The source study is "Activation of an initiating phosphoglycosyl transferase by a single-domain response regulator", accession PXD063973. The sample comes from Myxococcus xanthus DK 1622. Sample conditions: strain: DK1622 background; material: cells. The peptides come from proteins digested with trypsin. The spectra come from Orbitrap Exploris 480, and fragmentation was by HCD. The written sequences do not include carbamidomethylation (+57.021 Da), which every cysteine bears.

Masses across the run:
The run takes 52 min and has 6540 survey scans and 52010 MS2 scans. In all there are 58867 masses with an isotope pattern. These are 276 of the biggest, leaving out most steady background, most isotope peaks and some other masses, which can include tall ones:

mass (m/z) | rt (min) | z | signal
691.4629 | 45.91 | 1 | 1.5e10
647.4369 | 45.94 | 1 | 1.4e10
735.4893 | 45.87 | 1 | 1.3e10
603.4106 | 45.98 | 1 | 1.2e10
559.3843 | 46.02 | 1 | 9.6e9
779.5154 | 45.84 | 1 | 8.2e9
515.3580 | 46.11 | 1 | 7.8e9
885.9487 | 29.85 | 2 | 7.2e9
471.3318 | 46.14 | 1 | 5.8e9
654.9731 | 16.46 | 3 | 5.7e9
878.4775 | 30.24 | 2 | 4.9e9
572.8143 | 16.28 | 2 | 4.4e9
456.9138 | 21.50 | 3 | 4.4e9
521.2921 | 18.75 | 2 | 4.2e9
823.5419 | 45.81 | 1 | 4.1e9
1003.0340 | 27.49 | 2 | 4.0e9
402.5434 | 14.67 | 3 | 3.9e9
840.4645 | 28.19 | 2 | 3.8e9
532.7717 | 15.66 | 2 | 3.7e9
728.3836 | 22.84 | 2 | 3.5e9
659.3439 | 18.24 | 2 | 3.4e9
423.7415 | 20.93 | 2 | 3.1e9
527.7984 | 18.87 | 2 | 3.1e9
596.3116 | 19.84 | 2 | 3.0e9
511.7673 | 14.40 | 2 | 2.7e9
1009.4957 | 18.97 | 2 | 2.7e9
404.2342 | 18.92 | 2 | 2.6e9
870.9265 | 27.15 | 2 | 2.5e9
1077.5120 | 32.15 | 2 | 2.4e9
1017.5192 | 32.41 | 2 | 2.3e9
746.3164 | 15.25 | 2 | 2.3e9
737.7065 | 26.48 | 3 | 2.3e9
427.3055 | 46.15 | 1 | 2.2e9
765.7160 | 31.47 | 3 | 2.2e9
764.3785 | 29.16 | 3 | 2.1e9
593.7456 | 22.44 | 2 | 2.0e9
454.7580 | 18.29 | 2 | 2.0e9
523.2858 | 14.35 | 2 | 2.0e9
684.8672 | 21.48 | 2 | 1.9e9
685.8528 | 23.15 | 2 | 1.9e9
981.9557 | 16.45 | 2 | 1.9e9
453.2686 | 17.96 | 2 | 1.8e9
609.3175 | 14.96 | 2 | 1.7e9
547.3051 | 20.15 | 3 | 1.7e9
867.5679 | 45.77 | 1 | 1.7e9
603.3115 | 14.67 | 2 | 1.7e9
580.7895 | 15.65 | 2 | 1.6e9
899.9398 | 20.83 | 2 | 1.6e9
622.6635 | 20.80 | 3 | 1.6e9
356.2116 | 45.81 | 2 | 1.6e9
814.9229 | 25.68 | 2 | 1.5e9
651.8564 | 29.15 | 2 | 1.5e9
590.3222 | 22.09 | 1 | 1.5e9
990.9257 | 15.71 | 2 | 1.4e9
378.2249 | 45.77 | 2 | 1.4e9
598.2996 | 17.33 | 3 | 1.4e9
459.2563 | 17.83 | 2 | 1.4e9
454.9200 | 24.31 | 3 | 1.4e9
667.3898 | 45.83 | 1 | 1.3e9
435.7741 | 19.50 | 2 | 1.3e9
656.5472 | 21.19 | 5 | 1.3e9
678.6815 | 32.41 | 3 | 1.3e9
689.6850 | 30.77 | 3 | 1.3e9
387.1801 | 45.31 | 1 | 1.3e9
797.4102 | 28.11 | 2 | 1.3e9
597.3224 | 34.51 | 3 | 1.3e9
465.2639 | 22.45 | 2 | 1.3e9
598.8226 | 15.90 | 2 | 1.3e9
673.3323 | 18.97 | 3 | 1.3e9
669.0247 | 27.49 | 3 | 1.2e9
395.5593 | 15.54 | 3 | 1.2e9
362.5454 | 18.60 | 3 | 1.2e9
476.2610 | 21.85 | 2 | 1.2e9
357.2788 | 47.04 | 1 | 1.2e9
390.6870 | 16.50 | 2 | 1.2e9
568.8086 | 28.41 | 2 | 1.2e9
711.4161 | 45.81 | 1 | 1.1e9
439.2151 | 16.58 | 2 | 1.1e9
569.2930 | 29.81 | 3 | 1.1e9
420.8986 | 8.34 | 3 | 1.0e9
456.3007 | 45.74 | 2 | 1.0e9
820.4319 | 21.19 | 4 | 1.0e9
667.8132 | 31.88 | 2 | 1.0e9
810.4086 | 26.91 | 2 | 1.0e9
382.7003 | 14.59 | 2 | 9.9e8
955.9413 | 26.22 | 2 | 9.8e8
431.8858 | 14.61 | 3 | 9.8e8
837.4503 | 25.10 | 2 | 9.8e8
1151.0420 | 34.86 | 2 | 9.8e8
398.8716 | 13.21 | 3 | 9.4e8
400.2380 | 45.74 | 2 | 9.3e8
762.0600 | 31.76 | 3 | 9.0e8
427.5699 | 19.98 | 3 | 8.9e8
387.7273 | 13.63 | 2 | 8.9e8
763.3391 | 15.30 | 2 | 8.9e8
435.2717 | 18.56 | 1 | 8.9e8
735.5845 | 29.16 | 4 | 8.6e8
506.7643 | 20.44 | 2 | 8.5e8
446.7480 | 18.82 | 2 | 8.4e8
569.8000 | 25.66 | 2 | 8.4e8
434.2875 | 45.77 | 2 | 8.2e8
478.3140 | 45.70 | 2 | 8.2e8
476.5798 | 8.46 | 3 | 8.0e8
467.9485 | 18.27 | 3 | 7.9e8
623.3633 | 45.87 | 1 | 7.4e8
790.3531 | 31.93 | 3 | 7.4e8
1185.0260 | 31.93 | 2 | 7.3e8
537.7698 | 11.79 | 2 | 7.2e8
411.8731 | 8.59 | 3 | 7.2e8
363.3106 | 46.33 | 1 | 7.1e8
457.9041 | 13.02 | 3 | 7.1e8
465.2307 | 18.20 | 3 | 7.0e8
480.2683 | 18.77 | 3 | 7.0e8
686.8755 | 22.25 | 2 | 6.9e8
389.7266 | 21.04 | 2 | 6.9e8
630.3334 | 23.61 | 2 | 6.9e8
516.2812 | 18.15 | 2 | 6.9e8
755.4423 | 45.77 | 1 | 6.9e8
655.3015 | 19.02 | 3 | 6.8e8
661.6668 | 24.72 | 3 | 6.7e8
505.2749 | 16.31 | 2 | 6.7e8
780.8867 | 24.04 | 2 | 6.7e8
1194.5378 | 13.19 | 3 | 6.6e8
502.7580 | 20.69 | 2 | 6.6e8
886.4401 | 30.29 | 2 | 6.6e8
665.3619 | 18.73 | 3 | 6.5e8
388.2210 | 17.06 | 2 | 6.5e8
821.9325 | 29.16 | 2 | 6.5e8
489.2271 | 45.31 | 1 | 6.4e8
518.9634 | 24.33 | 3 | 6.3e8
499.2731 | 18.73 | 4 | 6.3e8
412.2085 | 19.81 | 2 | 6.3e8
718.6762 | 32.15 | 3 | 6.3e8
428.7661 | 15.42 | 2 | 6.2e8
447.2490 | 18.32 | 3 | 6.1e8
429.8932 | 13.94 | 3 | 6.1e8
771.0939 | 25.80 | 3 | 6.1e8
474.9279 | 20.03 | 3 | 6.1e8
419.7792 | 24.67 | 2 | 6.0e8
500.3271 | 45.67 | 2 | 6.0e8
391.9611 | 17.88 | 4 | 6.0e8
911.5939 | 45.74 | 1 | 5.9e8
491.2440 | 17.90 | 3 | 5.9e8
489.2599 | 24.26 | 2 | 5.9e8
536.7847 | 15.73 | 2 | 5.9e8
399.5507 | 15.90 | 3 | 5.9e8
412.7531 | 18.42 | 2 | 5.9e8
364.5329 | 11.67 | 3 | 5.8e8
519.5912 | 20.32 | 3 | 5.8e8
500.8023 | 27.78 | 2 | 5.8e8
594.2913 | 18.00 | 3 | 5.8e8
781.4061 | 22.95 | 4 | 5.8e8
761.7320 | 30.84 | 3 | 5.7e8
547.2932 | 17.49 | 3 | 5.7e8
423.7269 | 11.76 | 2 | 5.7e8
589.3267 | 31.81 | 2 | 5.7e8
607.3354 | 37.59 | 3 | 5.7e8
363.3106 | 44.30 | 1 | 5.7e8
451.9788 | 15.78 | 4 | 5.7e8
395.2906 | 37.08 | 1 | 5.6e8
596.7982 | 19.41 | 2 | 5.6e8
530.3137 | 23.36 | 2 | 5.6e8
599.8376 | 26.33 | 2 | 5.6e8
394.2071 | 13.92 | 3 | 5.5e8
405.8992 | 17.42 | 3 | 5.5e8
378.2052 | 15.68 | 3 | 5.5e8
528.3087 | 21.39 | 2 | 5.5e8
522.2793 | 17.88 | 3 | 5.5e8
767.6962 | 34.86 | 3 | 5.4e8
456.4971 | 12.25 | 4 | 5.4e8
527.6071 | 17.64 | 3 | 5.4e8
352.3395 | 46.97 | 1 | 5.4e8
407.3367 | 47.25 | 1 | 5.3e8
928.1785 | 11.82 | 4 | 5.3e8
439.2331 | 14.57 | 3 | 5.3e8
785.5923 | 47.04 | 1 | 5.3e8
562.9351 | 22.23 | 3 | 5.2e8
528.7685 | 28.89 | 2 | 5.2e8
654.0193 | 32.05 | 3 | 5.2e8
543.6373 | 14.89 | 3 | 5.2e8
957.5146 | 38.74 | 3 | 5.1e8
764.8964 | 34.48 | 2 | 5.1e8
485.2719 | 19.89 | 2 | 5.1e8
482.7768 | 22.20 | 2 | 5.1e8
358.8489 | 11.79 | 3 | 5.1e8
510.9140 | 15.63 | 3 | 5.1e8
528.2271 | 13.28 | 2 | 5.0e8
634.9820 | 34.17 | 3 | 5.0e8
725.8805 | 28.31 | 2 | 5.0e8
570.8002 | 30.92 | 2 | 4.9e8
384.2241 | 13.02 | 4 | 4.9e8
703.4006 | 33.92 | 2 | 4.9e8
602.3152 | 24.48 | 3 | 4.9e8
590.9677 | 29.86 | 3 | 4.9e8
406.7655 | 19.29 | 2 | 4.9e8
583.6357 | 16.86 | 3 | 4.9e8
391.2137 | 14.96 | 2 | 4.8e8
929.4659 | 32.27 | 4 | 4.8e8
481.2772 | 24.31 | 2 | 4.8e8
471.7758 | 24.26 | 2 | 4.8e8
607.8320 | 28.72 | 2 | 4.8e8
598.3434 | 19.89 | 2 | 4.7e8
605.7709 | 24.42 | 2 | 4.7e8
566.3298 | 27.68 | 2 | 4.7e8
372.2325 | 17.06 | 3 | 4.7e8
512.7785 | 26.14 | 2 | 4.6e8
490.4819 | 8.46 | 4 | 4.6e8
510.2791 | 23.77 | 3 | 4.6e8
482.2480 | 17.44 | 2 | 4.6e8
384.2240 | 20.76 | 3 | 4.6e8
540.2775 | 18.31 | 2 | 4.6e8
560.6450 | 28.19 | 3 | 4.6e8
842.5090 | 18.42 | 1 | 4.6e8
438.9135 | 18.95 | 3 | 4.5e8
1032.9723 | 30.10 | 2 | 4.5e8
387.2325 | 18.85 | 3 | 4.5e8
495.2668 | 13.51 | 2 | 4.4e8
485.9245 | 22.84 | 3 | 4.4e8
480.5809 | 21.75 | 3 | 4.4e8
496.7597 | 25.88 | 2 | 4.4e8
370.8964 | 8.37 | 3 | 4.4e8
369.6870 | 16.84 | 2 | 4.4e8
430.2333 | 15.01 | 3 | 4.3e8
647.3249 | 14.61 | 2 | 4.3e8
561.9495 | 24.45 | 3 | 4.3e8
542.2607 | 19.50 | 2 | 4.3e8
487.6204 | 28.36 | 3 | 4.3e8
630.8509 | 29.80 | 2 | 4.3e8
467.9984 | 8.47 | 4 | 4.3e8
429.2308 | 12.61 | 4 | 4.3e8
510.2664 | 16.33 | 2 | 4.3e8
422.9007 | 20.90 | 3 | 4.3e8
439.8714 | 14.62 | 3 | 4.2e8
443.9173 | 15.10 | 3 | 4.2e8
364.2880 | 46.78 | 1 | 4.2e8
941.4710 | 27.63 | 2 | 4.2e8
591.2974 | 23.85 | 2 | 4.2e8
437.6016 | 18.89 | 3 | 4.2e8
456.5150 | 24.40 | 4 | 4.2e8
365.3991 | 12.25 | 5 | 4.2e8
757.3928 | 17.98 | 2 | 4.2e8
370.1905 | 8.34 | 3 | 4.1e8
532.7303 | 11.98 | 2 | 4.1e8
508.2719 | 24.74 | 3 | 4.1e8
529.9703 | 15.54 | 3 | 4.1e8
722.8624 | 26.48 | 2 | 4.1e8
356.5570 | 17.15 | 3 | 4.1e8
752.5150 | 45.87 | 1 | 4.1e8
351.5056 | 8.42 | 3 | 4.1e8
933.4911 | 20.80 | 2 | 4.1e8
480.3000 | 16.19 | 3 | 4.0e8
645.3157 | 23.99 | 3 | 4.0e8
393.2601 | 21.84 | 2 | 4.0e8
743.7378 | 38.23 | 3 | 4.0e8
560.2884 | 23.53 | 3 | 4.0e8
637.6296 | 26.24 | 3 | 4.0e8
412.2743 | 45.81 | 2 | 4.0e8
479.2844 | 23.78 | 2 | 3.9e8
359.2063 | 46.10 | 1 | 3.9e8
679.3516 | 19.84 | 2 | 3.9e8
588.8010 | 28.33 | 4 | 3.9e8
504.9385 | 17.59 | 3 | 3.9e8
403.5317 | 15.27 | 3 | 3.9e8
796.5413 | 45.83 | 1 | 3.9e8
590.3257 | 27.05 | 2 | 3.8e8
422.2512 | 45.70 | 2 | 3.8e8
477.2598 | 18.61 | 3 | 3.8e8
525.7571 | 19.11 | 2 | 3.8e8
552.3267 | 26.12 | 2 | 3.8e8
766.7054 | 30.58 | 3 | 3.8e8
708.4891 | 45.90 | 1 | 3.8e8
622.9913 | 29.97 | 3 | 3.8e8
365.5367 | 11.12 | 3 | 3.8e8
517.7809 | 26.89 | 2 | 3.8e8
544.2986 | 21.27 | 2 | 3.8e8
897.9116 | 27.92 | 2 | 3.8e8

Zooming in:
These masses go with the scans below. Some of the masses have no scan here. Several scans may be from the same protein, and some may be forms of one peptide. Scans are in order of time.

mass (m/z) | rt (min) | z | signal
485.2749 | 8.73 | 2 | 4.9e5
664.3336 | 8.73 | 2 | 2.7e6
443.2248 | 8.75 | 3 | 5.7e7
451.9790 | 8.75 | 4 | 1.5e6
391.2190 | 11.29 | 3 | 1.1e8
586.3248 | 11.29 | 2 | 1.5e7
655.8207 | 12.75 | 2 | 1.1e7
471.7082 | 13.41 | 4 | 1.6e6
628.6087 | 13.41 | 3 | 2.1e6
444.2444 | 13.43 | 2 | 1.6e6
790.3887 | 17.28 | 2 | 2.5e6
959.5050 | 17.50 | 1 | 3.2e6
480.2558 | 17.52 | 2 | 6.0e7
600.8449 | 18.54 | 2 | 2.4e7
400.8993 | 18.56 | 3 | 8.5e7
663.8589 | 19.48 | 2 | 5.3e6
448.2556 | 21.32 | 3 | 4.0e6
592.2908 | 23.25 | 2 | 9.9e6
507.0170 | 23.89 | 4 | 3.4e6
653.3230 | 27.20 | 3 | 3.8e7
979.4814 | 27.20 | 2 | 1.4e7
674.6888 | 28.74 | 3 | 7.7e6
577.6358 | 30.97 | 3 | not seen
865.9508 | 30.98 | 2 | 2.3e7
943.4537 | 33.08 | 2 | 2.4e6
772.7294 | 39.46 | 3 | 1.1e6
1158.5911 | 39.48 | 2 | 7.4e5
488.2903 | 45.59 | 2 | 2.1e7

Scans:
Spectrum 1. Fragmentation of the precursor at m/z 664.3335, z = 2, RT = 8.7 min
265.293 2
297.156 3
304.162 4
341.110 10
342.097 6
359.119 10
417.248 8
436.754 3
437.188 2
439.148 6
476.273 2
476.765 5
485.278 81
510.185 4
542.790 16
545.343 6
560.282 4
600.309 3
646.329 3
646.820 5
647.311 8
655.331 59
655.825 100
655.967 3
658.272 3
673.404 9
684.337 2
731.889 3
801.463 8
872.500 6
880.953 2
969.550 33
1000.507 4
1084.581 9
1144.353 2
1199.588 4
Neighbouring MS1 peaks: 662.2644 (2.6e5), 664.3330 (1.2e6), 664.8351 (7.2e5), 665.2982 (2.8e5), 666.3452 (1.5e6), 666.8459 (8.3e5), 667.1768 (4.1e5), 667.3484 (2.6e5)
Explained peaks:
304.162  y2
417.248  y3
545.343  y4
673.404  y5
801.463  y6
872.500  y7
436.754  y7++
969.550  y8
485.278  y8++
1084.581  y9
542.790  y9++
1199.588  y10
600.309  y10++
359.119  b3
476.273  y8-H2O++
476.765  y8-NH3++
341.110  b3-H2O
342.097  b3-NH3
439.148  b4-NH3
510.185  b5-NH3
655.331  p-H2O++
655.825  p-NH3++
297.156  int(PAQ)
Sequence: QDDPAQQKLER, 0.99

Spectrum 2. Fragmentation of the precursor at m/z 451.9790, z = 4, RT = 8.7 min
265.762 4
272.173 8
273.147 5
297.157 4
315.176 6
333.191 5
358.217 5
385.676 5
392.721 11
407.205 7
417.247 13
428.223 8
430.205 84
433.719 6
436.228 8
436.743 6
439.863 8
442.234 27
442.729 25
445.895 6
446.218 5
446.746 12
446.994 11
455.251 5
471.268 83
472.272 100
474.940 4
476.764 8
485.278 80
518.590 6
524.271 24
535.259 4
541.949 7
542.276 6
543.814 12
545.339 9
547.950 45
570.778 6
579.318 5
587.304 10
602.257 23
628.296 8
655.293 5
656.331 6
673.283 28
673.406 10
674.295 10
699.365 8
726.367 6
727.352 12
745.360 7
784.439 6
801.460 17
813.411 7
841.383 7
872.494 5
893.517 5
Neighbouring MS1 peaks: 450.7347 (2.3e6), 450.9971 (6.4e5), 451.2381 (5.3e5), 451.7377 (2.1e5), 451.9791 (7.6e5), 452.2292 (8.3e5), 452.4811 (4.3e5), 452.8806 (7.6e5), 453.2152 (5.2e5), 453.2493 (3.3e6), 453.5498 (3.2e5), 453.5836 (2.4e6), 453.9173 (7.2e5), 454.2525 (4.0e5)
Against scan 1, this peptide measures about 477.23 Da heavier. Shared peaks include scan 1's y3, y4, y5, y6, y7 and y8++.
Explained peaks:
417.247  y3
545.339  y4
673.406  y5
801.460  y6
872.494  y7
485.278  y8++
524.271  y13+++
547.950  y14+++
784.439  y6-NH3
392.721  y6-NH3++
476.764  y8-NH3++
297.157  int(PAQ)
315.176  int(ASR)
Sequence: YASRQDDPAQQKLER, 0.99

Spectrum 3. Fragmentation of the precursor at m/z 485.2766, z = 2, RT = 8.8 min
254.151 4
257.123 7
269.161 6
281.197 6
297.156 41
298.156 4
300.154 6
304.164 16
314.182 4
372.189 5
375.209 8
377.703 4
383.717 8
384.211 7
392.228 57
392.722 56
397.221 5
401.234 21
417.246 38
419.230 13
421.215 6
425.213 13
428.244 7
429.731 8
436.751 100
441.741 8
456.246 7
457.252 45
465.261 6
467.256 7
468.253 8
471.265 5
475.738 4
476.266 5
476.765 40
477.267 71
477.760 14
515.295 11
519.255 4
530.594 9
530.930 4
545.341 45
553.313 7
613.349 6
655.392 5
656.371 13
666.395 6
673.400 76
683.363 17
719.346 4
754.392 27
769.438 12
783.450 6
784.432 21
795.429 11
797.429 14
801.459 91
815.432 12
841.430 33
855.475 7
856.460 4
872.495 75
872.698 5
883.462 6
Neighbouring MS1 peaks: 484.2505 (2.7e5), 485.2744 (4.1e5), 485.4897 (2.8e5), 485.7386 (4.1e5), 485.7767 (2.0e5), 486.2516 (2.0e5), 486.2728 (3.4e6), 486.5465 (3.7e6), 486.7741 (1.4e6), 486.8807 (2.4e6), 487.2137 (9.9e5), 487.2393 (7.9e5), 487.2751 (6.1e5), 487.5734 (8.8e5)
Against scan 1, this peptide measures about 358.11 Da lighter. The two peak together, so the shorter may have broken off the longer in the ion source. Shared peaks include scan 1's y2, y3, y4, y5, y6, y7 and y7++.
Explained peaks:
304.164  y2
417.246  y3
545.341  y4
673.400  y5
801.459  y6
401.234  y6++
872.495  y7
436.751  y7++
297.156  b3
425.213  b4
553.313  b5
666.395  b6
795.429  b7
655.392  y5-H2O
656.371  y5-NH3
783.450  y6-H2O
784.432  y6-NH3
392.228  y6-H2O++
392.722  y6-NH3++
855.475  y7-NH3
269.161  a3
397.221  a4
476.765  p-NH3++
257.123  int(QQ)
Sequence: PAQQKLER, 0.99

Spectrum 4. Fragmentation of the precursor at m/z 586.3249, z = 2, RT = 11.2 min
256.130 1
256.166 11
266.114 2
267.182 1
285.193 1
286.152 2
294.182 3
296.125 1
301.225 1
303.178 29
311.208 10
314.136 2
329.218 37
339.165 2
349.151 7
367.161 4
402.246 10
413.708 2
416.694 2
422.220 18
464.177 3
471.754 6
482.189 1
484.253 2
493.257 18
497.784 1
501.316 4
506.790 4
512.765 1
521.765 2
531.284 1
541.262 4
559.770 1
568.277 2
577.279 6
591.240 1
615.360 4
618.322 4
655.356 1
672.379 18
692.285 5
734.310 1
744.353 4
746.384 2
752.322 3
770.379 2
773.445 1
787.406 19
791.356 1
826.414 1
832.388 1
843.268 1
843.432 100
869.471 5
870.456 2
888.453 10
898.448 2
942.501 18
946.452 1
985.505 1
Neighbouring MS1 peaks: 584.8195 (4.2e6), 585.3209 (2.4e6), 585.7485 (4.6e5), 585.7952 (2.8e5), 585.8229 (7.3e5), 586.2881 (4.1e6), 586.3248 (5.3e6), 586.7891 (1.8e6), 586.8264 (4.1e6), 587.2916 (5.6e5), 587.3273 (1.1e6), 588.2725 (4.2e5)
Explained peaks:
303.178  y2
531.284  y4
618.322  y5
746.384  y6
843.432  y7
422.220  y7++
942.501  y8
471.754  y8++
329.218  b3
869.471  b8
286.152  y2-NH3
826.414  y7-NH3
413.708  y7-NH3++
311.208  b3-H2O
301.225  a3
541.262  int(PQSLD)
Sequence: TKVPQSLDQR, 0.99

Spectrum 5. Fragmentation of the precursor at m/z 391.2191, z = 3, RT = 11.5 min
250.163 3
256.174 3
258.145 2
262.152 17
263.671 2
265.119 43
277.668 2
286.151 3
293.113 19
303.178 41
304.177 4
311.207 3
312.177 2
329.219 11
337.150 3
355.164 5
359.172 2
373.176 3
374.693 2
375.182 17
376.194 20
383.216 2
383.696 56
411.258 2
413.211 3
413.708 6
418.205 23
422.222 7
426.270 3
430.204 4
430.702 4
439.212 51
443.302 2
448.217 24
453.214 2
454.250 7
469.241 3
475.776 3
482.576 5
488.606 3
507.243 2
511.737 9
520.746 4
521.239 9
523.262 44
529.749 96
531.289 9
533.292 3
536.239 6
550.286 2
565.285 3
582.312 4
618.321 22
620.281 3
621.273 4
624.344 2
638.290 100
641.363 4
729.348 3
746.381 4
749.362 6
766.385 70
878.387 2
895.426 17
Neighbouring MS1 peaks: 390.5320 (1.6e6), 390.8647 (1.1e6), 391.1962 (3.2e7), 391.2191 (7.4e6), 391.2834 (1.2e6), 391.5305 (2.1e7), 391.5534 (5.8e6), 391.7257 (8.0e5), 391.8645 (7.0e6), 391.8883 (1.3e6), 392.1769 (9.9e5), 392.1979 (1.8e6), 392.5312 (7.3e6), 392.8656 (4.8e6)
The same neutral mass as scan 4, in a different charge state and at about the same time. Recurring here: scan 4's b3, y2, y4, y5, y6 and y7++.
Explained peaks:
303.178  y2
418.205  y3
531.289  y4
618.321  y5
746.381  y6
422.222  y7++
329.219  b3
426.270  b4
277.668  b5++
641.363  b6
286.151  y2-NH3
729.348  y6-NH3
413.211  y7-H2O++
413.708  y7-NH3++
311.207  b3-H2O
312.177  b6-H2O++
Sequence: TKVPQSLDQR, 0.99
Likely interfering peptide: IYEKDFNSR, 3+, precursor 391.20. Ions: y2 262.152, y3 376.194, y4 523.262, y5 638.290, y6 766.385, y7 895.426

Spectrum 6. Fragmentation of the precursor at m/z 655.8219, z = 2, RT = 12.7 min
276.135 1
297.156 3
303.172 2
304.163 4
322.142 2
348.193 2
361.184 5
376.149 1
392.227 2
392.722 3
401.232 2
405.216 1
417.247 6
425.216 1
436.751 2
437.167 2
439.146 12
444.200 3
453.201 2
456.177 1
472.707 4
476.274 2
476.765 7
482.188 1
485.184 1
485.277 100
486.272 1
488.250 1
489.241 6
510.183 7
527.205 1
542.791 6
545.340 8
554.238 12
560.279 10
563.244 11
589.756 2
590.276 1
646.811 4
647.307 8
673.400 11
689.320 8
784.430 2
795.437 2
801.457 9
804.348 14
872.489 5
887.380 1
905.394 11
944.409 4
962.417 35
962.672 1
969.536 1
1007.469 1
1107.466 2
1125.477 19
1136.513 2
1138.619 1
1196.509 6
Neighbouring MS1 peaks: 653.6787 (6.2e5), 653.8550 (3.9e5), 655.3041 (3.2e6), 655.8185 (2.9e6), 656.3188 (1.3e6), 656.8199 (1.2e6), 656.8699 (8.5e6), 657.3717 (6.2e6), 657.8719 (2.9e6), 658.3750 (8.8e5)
Compared with scan 1, this peptide measures about 17.02 Da lighter. The peaks in common include that scan's y3, y4, y5, y6, y7, y7++, y8++ and y9++.
Explained peaks:
304.163  y2
417.247  y3
545.340  y4
673.400  y5
801.457  y6
401.232  y6++
872.489  y7
436.751  y7++
485.277  y8++
542.791  y9++
439.146  b4
510.183  b5
1136.513  b10
784.430  y6-NH3
392.227  y6-H2O++
392.722  y6-NH3++
476.274  y8-H2O++
476.765  y8-NH3++
482.188  a5
646.811  p-H2O++
647.307  p-NH3++
297.156  int(PAQ)
425.216  int(PAQQ)
Sequence: (pyro)-QDDPAQQKLER, 0.99

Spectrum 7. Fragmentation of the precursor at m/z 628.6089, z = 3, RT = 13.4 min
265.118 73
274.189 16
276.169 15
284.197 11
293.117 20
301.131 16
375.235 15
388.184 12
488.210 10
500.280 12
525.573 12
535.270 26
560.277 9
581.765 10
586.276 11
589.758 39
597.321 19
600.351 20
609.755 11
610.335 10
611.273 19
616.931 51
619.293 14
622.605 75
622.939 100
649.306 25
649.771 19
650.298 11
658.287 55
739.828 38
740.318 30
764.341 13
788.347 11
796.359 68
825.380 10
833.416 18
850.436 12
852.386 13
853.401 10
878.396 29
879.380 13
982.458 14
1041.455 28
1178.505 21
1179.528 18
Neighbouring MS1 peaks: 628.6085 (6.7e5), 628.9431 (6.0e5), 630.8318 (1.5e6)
Explained peaks:
276.169  y2
375.235  y3
535.270  y4
649.306  y5
764.341  y6
878.396  y7
1041.455  y8
1178.505  y9
589.758  y9++
658.287  y10++
739.828  y11++
796.359  y12++
293.117  b2
649.771  y10-NH3++
388.184  b3-H2O
825.380  b6-H2O
609.755  b9-NH3++
265.118  a2
622.605  p-H2O+++
622.939  p-NH3+++
301.131  int(YH)
Sequence: EYLYHHYNDNCVTR, 0.99

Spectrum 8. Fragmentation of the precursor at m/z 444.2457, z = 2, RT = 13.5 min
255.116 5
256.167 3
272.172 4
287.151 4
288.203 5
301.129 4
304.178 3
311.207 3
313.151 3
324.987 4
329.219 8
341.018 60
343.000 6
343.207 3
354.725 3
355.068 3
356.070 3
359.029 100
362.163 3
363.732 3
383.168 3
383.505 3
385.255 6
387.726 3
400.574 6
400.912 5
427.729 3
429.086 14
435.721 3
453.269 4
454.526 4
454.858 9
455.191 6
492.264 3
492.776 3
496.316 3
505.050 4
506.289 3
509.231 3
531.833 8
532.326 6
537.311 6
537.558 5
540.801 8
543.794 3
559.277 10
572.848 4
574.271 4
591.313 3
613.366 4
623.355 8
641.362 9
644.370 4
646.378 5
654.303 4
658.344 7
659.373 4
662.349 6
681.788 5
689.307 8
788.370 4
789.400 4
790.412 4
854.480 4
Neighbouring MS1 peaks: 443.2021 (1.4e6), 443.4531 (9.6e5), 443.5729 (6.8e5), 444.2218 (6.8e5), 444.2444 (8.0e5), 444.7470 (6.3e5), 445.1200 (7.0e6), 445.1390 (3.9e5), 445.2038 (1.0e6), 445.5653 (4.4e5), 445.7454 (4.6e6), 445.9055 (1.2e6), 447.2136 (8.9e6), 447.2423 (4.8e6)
Compared with scan 4, this peptide measures about 284.16 Da lighter. Recurring here: scan 4's b3. Shifted by that mass: that scan's y7 to 559.277 (y5 here), y8 to 658.344 (y6 here).
Explained peaks:
559.277  y5
658.344  y6
329.219  b3
641.362  b6
311.207  b3-H2O
537.311  b5-NH3
623.355  b6-H2O
613.366  a6
Sequence: TKVPQSLD, 0.55

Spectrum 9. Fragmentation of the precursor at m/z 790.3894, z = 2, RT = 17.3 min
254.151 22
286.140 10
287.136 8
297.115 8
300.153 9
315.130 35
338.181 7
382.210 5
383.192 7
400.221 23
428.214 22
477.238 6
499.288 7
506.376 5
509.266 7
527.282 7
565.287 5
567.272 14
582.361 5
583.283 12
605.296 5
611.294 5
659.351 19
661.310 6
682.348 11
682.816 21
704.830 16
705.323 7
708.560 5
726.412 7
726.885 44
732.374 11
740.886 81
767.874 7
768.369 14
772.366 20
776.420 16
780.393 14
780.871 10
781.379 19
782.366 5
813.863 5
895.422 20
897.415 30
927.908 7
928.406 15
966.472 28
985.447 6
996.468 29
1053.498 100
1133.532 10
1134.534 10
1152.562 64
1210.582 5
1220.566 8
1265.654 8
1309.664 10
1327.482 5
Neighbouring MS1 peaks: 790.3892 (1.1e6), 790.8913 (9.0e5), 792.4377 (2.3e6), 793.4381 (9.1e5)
Explained peaks:
338.181  y2
780.393  y6
895.422  y7
966.472  y8
1053.498  y9
1152.562  y10
1265.654  y11
315.130  b4
428.214  b5
527.282  b6
297.115  b4-H2O
509.266  b6-H2O
782.366  b9-H2O
287.136  a4
400.221  a5
499.288  a6
781.379  p-H2O++
300.153  int(GEI)
Sequence: AGGEIVSADSQQVYR, 0.99

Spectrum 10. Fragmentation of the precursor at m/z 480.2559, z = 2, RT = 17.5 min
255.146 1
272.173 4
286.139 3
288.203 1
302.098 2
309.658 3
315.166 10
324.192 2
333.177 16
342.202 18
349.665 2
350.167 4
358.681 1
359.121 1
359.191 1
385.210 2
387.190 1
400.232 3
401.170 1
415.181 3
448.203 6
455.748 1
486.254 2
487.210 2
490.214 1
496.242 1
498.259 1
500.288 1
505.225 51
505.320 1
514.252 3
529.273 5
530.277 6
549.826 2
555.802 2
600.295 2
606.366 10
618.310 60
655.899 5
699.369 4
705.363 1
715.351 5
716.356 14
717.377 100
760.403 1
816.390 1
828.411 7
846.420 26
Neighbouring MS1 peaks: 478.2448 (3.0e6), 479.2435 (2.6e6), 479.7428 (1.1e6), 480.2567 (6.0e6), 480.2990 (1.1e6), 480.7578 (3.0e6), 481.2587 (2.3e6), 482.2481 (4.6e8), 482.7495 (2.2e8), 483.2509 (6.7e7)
Explained peaks:
333.177  y3
448.203  y4
505.225  y5
618.310  y6
309.658  y6++
717.377  y7
359.191  y7++
846.420  y8
342.202  b3
315.166  y3-H2O
487.210  y5-H2O
600.295  y6-H2O
699.369  y7-H2O
828.411  y8-H2O
324.192  b3-H2O
286.139  int(LGD)
302.098  int(GDE)
359.121  int(GDEG)
385.210  int(VLGD)
415.181  int(LGDE)
Sequence: LEVLGDEGK, 0.99

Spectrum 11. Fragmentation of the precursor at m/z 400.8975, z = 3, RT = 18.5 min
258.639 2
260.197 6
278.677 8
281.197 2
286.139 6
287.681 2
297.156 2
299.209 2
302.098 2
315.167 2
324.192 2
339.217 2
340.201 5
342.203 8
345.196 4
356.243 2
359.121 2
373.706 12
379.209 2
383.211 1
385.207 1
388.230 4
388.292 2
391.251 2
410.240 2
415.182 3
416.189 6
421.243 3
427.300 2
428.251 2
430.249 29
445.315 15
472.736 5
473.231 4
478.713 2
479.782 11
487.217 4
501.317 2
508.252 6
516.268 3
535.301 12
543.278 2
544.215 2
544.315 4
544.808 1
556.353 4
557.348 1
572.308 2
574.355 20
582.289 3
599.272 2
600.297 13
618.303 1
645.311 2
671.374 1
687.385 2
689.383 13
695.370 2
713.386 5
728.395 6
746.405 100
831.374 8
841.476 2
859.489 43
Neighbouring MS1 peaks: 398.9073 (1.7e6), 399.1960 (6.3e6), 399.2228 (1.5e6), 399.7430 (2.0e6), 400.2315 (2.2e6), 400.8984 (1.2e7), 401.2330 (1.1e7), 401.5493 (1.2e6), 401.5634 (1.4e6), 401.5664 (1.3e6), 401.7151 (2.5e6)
Relative to scan 10, the neutral mass is about 241.17 Da heavier. Recurring here: that scan's b3. Moved by the same mass, divided by the ion's charge: scan 10's y3 to 574.355 (y5 here), y4 to 689.383 (y6 here), y5 to 746.405 (y7 here), y6 to 859.489 (y8 here), y6++ to 430.249 (y8++ here).
Explained peaks:
260.197  y2
388.292  y3
445.315  y4
574.355  y5
287.681  y5++
689.383  y6
345.196  y6++
746.405  y7
373.706  y7++
859.489  y8
430.249  y8++
479.782  y9++
342.203  b3
427.300  y4-H2O
278.677  y5-H2O++
671.374  y6-H2O
728.395  y7-H2O
841.476  y8-H2O
421.243  y8-H2O++
535.301  y10-H2O++
324.192  b3-H2O
286.139  int(LGD)
297.156  int(EGK-H2O)
299.209  int(GKL)
302.098  int(GDE)
315.167  int(EGK)
359.121  int(GDEG)
385.207  int(VLGD)
415.182  int(LGDE)
428.251  int(EGKL)
Sequence: LEVLGDEGKLK, 0.99
Likely interfering peptide: ALALGEEHGFR, 3+, precursor 400.54. Ions: y3 379.209, y4 516.268, y5 645.311, y7 831.374

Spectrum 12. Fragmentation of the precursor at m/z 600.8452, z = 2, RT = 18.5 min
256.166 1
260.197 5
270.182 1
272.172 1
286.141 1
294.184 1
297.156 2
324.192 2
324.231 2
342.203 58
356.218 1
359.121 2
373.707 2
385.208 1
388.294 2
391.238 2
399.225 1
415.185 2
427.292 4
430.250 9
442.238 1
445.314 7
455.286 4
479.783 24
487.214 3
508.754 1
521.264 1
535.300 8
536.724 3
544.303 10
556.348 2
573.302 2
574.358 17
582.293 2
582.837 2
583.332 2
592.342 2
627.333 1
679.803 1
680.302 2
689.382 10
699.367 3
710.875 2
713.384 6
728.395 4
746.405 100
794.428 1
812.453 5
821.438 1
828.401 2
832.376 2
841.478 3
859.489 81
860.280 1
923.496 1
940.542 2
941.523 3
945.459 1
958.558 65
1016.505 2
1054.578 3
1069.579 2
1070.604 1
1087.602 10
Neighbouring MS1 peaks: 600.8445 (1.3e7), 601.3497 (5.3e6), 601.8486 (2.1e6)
The same neutral mass as scan 11, in a different charge state and at about the same time. Shared peaks include that scan's y4, y5, y6, y7, y7++, y8, y8++ and y9++.
Explained peaks:
260.197  y2
388.294  y3
445.314  y4
574.358  y5
689.382  y6
746.405  y7
373.707  y7++
859.489  y8
430.250  y8++
958.558  y9
479.783  y9++
1087.602  y10
544.303  y10++
342.203  b3
455.286  b4
627.333  b6
1054.578  b10
556.348  y5-H2O
728.395  y7-H2O
841.478  y8-H2O
940.542  y9-H2O
941.523  y9-NH3
535.300  y10-H2O++
324.192  b3-H2O
427.292  a4
270.182  int(VLG)
286.141  int(LGD)
359.121  int(GDEG)
385.208  int(VLGD)
399.225  int(EVLG)
415.185  int(LGDE)
Sequence: LEVLGDEGKLK, 0.99

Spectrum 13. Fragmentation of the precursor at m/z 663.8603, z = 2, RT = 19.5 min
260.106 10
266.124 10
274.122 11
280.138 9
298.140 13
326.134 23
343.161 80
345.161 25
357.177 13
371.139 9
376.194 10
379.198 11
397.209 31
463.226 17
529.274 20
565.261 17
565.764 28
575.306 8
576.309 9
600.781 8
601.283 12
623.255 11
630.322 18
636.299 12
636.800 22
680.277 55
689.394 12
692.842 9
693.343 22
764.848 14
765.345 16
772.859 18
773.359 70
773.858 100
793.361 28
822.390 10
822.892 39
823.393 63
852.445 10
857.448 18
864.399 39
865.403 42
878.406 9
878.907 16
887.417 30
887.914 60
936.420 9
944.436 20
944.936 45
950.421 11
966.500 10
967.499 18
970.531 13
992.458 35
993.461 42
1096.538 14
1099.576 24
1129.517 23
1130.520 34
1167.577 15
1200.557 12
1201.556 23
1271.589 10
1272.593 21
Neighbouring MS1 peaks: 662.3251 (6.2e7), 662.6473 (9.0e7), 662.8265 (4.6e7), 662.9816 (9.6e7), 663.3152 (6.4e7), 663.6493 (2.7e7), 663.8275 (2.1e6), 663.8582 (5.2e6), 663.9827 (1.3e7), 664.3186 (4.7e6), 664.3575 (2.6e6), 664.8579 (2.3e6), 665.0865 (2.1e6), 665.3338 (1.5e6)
Explained peaks:
529.274  y4
630.322  y5
857.448  y7
970.531  y8
1099.576  y9
357.177  b3
Sequence: VQELNLTPEQR, 0.65

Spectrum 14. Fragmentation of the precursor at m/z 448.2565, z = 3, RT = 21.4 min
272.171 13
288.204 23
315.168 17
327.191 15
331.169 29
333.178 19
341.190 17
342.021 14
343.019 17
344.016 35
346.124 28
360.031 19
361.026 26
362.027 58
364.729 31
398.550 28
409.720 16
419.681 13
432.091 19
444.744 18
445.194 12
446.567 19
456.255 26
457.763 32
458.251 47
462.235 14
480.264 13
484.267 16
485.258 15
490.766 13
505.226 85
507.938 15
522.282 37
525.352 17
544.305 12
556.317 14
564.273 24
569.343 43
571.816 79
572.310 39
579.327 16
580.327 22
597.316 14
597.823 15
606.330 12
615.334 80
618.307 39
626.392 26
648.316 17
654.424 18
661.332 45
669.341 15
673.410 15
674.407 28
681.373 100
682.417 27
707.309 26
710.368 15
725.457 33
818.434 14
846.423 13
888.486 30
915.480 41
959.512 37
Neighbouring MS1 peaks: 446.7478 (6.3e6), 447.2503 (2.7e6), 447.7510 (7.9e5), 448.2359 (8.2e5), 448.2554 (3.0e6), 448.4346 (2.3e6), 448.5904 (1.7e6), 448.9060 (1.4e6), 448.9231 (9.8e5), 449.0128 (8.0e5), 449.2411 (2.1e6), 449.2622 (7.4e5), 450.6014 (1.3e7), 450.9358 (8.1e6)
Relative to scan 10, the neutral mass is about 383.25 Da heavier. Recurring here: scan 10's y3, y5, y6 and y8. Shifted by that mass: scan 10's b3 to 725.457 (b7 here).
Explained peaks:
333.178  y3
505.226  y5
618.307  y6
846.423  y8
959.512  y9
544.305  y10++
626.392  b6
725.457  b7
315.168  y3-H2O
Sequence: ALAKLEVLGDEGK, 0.99

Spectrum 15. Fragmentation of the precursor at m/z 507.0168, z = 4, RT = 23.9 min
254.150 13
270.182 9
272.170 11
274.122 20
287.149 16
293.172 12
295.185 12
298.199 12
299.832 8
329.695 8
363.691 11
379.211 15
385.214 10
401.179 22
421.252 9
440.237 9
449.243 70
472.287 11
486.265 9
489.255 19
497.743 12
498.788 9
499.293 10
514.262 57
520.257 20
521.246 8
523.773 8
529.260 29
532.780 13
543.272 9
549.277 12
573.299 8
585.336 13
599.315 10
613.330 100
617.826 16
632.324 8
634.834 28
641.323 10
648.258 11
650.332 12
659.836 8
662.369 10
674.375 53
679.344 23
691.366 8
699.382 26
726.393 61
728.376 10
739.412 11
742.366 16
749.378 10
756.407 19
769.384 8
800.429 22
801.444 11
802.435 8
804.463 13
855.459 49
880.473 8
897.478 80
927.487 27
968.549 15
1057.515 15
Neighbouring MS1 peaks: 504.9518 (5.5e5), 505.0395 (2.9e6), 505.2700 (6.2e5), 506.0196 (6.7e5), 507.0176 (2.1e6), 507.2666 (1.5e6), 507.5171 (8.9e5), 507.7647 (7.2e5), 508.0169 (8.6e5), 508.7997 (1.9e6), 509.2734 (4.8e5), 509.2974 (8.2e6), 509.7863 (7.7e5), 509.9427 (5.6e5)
Explained peaks:
385.214  y3
699.382  y6
800.429  y7
897.478  y8
449.243  y8++
299.832  y8+++
1057.515  y9
529.260  y9++
650.332  y11++
756.407  y13++
401.179  b3
514.262  b4
613.330  b5
855.459  b7
968.549  b8
440.237  y8-H2O++
520.257  y9-H2O++
641.323  y11-H2O++
486.265  a4
585.336  a5
274.122  int(LC)
Sequence: ERDLVLELCPTSNLHTK, 0.50; else ERDIVLELCPTSNLHTK, 0.50

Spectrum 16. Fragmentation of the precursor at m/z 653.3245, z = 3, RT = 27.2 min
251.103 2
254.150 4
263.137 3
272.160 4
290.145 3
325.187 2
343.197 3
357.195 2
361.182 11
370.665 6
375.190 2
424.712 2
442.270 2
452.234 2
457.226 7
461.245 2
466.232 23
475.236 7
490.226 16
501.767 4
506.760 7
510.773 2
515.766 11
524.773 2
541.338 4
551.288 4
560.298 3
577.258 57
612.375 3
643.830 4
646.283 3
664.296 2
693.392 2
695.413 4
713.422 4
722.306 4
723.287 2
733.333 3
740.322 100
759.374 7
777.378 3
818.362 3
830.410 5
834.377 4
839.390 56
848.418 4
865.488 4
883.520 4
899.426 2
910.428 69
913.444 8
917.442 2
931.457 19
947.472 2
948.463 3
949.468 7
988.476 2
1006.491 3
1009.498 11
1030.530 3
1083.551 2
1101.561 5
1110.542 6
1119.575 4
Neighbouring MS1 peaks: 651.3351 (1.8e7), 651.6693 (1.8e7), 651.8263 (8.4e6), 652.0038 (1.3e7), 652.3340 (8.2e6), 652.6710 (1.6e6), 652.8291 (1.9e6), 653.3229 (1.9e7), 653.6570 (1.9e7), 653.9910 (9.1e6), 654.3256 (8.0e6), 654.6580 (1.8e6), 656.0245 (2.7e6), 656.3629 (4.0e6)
Explained peaks:
777.378  y7
848.418  y8
424.712  y8++
949.468  y9
475.236  y9++
375.190  b6++
759.374  y7-H2O
830.410  y8-H2O
931.457  y9-H2O
466.232  y9-H2O++
Sequence: YYALHTFLTACAGERGK, 0.90

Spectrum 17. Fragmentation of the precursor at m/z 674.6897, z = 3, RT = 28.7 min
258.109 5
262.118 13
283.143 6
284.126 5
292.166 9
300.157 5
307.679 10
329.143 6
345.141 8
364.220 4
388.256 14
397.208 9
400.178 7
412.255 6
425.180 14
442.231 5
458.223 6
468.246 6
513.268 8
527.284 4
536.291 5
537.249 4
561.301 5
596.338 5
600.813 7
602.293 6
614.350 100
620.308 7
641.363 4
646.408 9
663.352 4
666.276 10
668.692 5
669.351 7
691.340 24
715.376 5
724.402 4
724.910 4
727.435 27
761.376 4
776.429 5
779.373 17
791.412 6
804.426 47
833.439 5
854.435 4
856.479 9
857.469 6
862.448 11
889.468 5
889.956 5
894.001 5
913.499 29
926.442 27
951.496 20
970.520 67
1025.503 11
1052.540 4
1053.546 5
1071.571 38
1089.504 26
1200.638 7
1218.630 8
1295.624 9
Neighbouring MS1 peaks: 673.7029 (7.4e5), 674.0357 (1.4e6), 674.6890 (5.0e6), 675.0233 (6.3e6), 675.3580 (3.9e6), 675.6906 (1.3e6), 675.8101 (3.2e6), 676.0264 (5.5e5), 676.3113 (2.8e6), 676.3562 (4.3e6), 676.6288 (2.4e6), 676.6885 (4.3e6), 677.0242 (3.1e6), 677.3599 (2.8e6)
Explained peaks:
388.256  y4
614.350  y6
307.679  y6++
727.435  y7
364.220  y7++
856.479  y8
913.499  y9
970.520  y10
1071.571  y11
536.291  y11++
1218.630  y12
292.166  b2
620.308  b6
691.340  b7
804.426  b8
951.496  b9
1052.540  b10
1295.624  b13
596.338  y6-H2O
527.284  y11-H2O++
600.813  y12-H2O++
602.293  b6-H2O
776.429  a8
668.692  p-H2O+++
258.109  int(AAD)
284.126  int(PEG)
300.157  int(DAL)
329.143  int(AAAD)
345.141  int(TGGE)
397.208  int(GELP)
468.246  int(PEGLA)
1053.546  b10 13C
Sequence: YKAAADALFTGGELPEGLAK, 0.99

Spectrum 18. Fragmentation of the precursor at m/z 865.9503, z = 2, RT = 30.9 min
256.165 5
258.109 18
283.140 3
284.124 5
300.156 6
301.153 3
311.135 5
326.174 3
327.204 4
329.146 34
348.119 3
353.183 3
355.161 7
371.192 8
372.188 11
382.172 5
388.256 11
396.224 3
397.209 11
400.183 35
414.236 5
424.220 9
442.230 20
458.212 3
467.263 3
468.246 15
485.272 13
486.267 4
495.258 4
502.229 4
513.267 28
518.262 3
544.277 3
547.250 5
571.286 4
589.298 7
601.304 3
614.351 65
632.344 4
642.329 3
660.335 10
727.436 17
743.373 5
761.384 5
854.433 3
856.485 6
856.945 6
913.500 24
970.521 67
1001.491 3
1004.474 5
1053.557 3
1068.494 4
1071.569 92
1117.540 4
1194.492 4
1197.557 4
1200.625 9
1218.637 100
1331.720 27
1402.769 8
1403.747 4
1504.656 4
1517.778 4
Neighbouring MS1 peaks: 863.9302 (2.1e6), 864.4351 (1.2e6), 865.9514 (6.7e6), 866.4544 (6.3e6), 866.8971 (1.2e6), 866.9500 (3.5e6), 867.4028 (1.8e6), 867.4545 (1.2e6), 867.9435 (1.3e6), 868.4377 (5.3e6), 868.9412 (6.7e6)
Compared with scan 17, this peptide measures about 291.16 Da lighter. Recurring here: that scan's y4, y6, y7, y8, y9, y10, y11 and y12. Shifted by that mass: that scan's b6 to 329.146 (b4 here), b7 to 400.183 (b5 here), b8 to 513.267 (b6 here), b9 to 660.335 (b7 here), b10 to 761.384 (b8 here).
Explained peaks:
388.256  y4
614.351  y6
727.436  y7
856.485  y8
913.500  y9
970.521  y10
1071.569  y11
1218.637  y12
1331.720  y13
1402.769  y14
1517.778  y15
329.146  b4
400.183  b5
513.267  b6
660.335  b7
761.384  b8
1004.474  b11
1053.557  y11-H2O
1200.625  y12-H2O
601.304  y12-NH3++
311.135  b4-H2O
382.172  b5-H2O
495.258  b6-H2O
642.329  b7-H2O
743.373  b8-H2O
301.153  a4
372.188  a5
485.272  a6
632.344  a7
856.945  p-H2O++
258.109  int(AAD)
284.124  int(PEG)
300.156  int(DAL)
371.192  int(ADAL)
397.209  int(GELP)
468.246  int(PEGLA)
Sequence: AAADALFTGGELPEGLAK, 0.99

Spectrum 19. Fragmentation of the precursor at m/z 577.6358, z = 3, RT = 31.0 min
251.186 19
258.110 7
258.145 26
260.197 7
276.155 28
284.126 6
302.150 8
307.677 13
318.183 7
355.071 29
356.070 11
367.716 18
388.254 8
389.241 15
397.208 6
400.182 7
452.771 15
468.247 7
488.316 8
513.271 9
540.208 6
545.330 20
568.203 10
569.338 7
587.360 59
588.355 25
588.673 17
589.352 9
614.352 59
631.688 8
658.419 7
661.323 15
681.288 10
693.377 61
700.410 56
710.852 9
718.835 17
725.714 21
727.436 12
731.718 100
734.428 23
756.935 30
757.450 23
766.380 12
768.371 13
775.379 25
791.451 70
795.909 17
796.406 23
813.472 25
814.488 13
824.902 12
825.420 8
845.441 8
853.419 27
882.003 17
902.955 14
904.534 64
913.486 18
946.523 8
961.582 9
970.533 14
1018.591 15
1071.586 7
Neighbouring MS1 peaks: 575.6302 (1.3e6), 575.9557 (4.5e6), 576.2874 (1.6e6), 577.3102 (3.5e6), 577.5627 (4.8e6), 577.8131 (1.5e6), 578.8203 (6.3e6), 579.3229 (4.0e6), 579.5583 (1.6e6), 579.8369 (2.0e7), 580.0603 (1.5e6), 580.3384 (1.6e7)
The same neutral mass as scan 18, in a different charge state and at about the same time. Recurring here: that scan's b5, b6, y4, y6, y7, y9, y10 and y11.
Explained peaks:
388.254  y4
614.352  y6
307.677  y6++
727.436  y7
913.486  y9
970.533  y10
1071.586  y11
400.182  b5
513.271  b6
693.377  y14-NH3++
Sequence: AAADALFTGGELPEGLAK, 0.90

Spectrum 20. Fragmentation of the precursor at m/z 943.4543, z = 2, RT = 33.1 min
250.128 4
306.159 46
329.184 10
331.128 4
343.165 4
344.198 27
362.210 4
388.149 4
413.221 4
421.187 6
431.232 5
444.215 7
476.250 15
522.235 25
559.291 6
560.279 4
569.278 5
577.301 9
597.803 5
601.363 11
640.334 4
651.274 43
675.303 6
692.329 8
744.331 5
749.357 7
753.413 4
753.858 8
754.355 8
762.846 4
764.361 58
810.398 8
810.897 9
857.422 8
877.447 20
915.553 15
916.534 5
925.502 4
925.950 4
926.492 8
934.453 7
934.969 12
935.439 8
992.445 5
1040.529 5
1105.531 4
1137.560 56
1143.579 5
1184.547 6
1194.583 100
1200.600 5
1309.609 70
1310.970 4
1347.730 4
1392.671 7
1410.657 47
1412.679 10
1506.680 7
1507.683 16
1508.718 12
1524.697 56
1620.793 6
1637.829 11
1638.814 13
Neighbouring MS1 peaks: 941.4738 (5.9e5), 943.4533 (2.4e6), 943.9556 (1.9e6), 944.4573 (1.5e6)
Explained peaks:
306.159  y2
421.187  y3
522.235  y4
651.274  y5
764.361  y6
877.447  y7
1137.560  y9
569.278  y9++
1194.583  y10
597.803  y10++
1309.609  y11
1410.657  y12
1524.697  y13
762.846  y13++
362.210  b3
476.250  b4
577.301  b5
692.329  b6
749.357  b7
1506.680  y13-H2O
1507.683  y13-NH3
753.858  y13-H2O++
810.398  y14-H2O++
344.198  b3-H2O
559.291  b5-H2O
560.279  b5-NH3
675.303  b6-NH3
992.445  b9-NH3
1105.531  b10-NH3
934.453  p-H2O++
329.184  int(TIN)
388.149  int(NTDG)
431.232  int(GPYL)
754.355  y13-H2O++ 13C
810.897  y14-H2O++ 13C
Sequence: FTINTDGPYLLETDMR, 0.99

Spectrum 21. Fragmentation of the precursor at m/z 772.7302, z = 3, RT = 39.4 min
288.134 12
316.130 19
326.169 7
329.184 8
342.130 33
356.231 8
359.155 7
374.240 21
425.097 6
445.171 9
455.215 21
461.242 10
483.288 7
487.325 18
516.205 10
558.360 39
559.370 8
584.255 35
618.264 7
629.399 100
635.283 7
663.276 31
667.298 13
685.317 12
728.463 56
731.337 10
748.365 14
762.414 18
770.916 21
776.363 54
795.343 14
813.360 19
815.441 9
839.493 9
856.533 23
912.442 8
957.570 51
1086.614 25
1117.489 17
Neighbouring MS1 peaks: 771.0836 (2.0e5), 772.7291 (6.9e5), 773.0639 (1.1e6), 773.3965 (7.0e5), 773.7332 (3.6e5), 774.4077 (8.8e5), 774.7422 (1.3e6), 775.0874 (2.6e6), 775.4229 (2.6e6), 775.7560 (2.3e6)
Explained peaks:
374.240  y3
487.325  y4
558.360  y5
629.399  y6
728.463  y7
856.533  y8
957.570  y9
1086.614  y10
770.916  y14++
316.130  b2
445.171  b3
516.205  b4
663.276  b5
776.363  b6
1117.489  b9
356.231  y3-H2O
839.493  y8-NH3
762.414  y14-NH3++
288.134  a2
635.283  a5
748.365  a6
326.169  int(LPD)
329.184  int(TQV)
342.130  int(PDE)
359.155  int(ETQ)
455.215  int(LPDE)
461.242  int(EAFL)
584.255  int(PDELE)
Sequence: WEEAFLPDELETQVAALQVK, 0.99

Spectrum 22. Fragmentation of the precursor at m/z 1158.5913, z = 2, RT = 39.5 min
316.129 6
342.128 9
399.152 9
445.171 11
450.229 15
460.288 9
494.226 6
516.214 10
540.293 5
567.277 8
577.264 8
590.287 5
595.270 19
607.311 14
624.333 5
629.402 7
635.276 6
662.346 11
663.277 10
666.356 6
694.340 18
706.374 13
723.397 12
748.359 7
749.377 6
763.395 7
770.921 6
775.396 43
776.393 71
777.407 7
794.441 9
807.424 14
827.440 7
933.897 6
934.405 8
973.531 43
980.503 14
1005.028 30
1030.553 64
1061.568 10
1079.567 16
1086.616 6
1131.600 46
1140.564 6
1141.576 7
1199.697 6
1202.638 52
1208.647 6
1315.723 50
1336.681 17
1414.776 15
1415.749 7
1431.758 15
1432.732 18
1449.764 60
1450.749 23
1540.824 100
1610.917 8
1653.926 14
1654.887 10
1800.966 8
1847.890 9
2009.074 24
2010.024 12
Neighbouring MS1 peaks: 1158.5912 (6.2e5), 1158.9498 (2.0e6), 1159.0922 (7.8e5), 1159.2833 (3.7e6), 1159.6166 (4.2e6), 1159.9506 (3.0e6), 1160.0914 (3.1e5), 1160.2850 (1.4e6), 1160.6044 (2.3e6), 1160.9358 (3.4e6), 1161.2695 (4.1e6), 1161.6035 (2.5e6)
The same neutral mass as scan 21, in a different charge state and at about the same time. Recurring here: that scan's b2, b3, b4, b5, y6, y10 and y14++.
Explained peaks:
629.402  y6
1086.616  y10
1199.697  y11
1540.824  y14
770.921  y14++
1653.926  y15
1800.966  y16
316.129  b2
445.171  b3
516.214  b4
663.277  b5
Sequence: WEEAFLPDELETQVAALQVK, 0.90

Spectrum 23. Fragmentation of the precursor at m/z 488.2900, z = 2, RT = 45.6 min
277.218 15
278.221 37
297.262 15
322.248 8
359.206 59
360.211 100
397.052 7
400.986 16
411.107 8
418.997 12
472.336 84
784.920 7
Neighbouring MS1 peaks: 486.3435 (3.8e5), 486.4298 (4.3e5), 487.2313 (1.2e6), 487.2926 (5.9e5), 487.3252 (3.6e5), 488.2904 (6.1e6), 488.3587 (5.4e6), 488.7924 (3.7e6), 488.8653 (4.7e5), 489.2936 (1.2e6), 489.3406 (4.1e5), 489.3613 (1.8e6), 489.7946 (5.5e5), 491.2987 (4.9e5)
Explained peaks: none
Sequence: none found

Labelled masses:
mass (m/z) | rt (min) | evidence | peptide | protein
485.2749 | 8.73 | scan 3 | PAQQKLER | Uncharacterized protein (Q1DEB5)
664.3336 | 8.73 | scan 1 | QDDPAQQKLER | Uncharacterized protein (Q1DEB5)
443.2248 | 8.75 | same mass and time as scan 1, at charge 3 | QDDPAQQKLER | Uncharacterized protein (Q1DEB5)
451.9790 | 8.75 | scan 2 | YASRQDDPAQQKLER | Uncharacterized protein (Q1DEB5)
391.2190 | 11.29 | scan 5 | TKVPQSLDQR | Uncharacterized protein (Q1DEB5)
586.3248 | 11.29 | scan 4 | TKVPQSLDQR | Uncharacterized protein (Q1DEB5)
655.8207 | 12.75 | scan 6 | (pyro)-QDDPAQQKLER | Uncharacterized protein (Q1DEB5)
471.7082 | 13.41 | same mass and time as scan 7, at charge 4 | EYLYHHYNDNCVTR | Membrane protein (Q1D376)
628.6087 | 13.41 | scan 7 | EYLYHHYNDNCVTR | Membrane protein (Q1D376)
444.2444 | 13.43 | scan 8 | TKVPQSLD (uncertain) | Uncharacterized protein (Q1DEB5), if the peptide is right
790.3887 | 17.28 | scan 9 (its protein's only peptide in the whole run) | AGGEIVSADSQQVYR | miaA (rests on one peptide)
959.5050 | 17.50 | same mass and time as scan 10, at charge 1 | LEVLGDEGK | Uncharacterized protein (Q1DEB5)
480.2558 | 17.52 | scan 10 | LEVLGDEGK | Uncharacterized protein (Q1DEB5)
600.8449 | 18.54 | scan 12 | LEVLGDEGKLK | Uncharacterized protein (Q1DEB5)
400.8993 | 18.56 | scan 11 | LEVLGDEGKLK | Uncharacterized protein (Q1DEB5)
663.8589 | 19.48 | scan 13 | VQELNLTPEQR (uncertain) | Membrane protein (Q1D376), if the peptide is right
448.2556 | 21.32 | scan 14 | ALAKLEVLGDEGK | Uncharacterized protein (Q1DEB5)
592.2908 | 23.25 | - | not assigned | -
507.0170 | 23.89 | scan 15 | ERDLVLELCPTSNLHTK (I or L uncertain) | adenosine deaminase (Q1D7Y5)
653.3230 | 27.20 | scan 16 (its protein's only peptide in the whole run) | YYALHTFLTACAGERGK | Type VI secretion-associated protein (Q1D307) (rests on one peptide)
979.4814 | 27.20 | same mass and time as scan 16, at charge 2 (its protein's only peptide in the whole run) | YYALHTFLTACAGERGK | Type VI secretion-associated protein (Q1D307) (rests on one peptide)
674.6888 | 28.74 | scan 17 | YKAAADALFTGGELPEGLAK | Uncharacterized protein (Q1DEB5)
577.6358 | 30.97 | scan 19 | AAADALFTGGELPEGLAK | Uncharacterized protein (Q1DEB5)
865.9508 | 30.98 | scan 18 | AAADALFTGGELPEGLAK | Uncharacterized protein (Q1DEB5)
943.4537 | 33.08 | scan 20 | FTINTDGPYLLETDMR | adenosine deaminase (Q1D7Y5)
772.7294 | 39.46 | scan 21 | WEEAFLPDELETQVAALQVK | Membrane protein (Q1D376)
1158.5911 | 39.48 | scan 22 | WEEAFLPDELETQVAALQVK | Membrane protein (Q1D376)
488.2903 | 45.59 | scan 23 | not assigned | -

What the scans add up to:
- Scans 1, 2, 3, 4, 5, 6, 10, 11, 12, 14, 17, 18 and 19: 9 peptides of Uncharacterized protein (MXAN_0742, Q1DEB5). These scans cover residues 33-47, 54-73 and 136-160 of its 186 residues. Scan 8 may belong here too.
- Scans 7, 21 and 22: 2 peptides of Membrane protein (MXAN_4735, Q1D376). These scans cover residues 121-134 and 192-211 of its 415 residues. Scan 13 may belong here too.
- Scans 15 and 20: 2 peptides of adenosine deaminase (MXAN_3029, Q1D7Y5). These scans cover residues 246-262 and 284-299 of its 331 residues.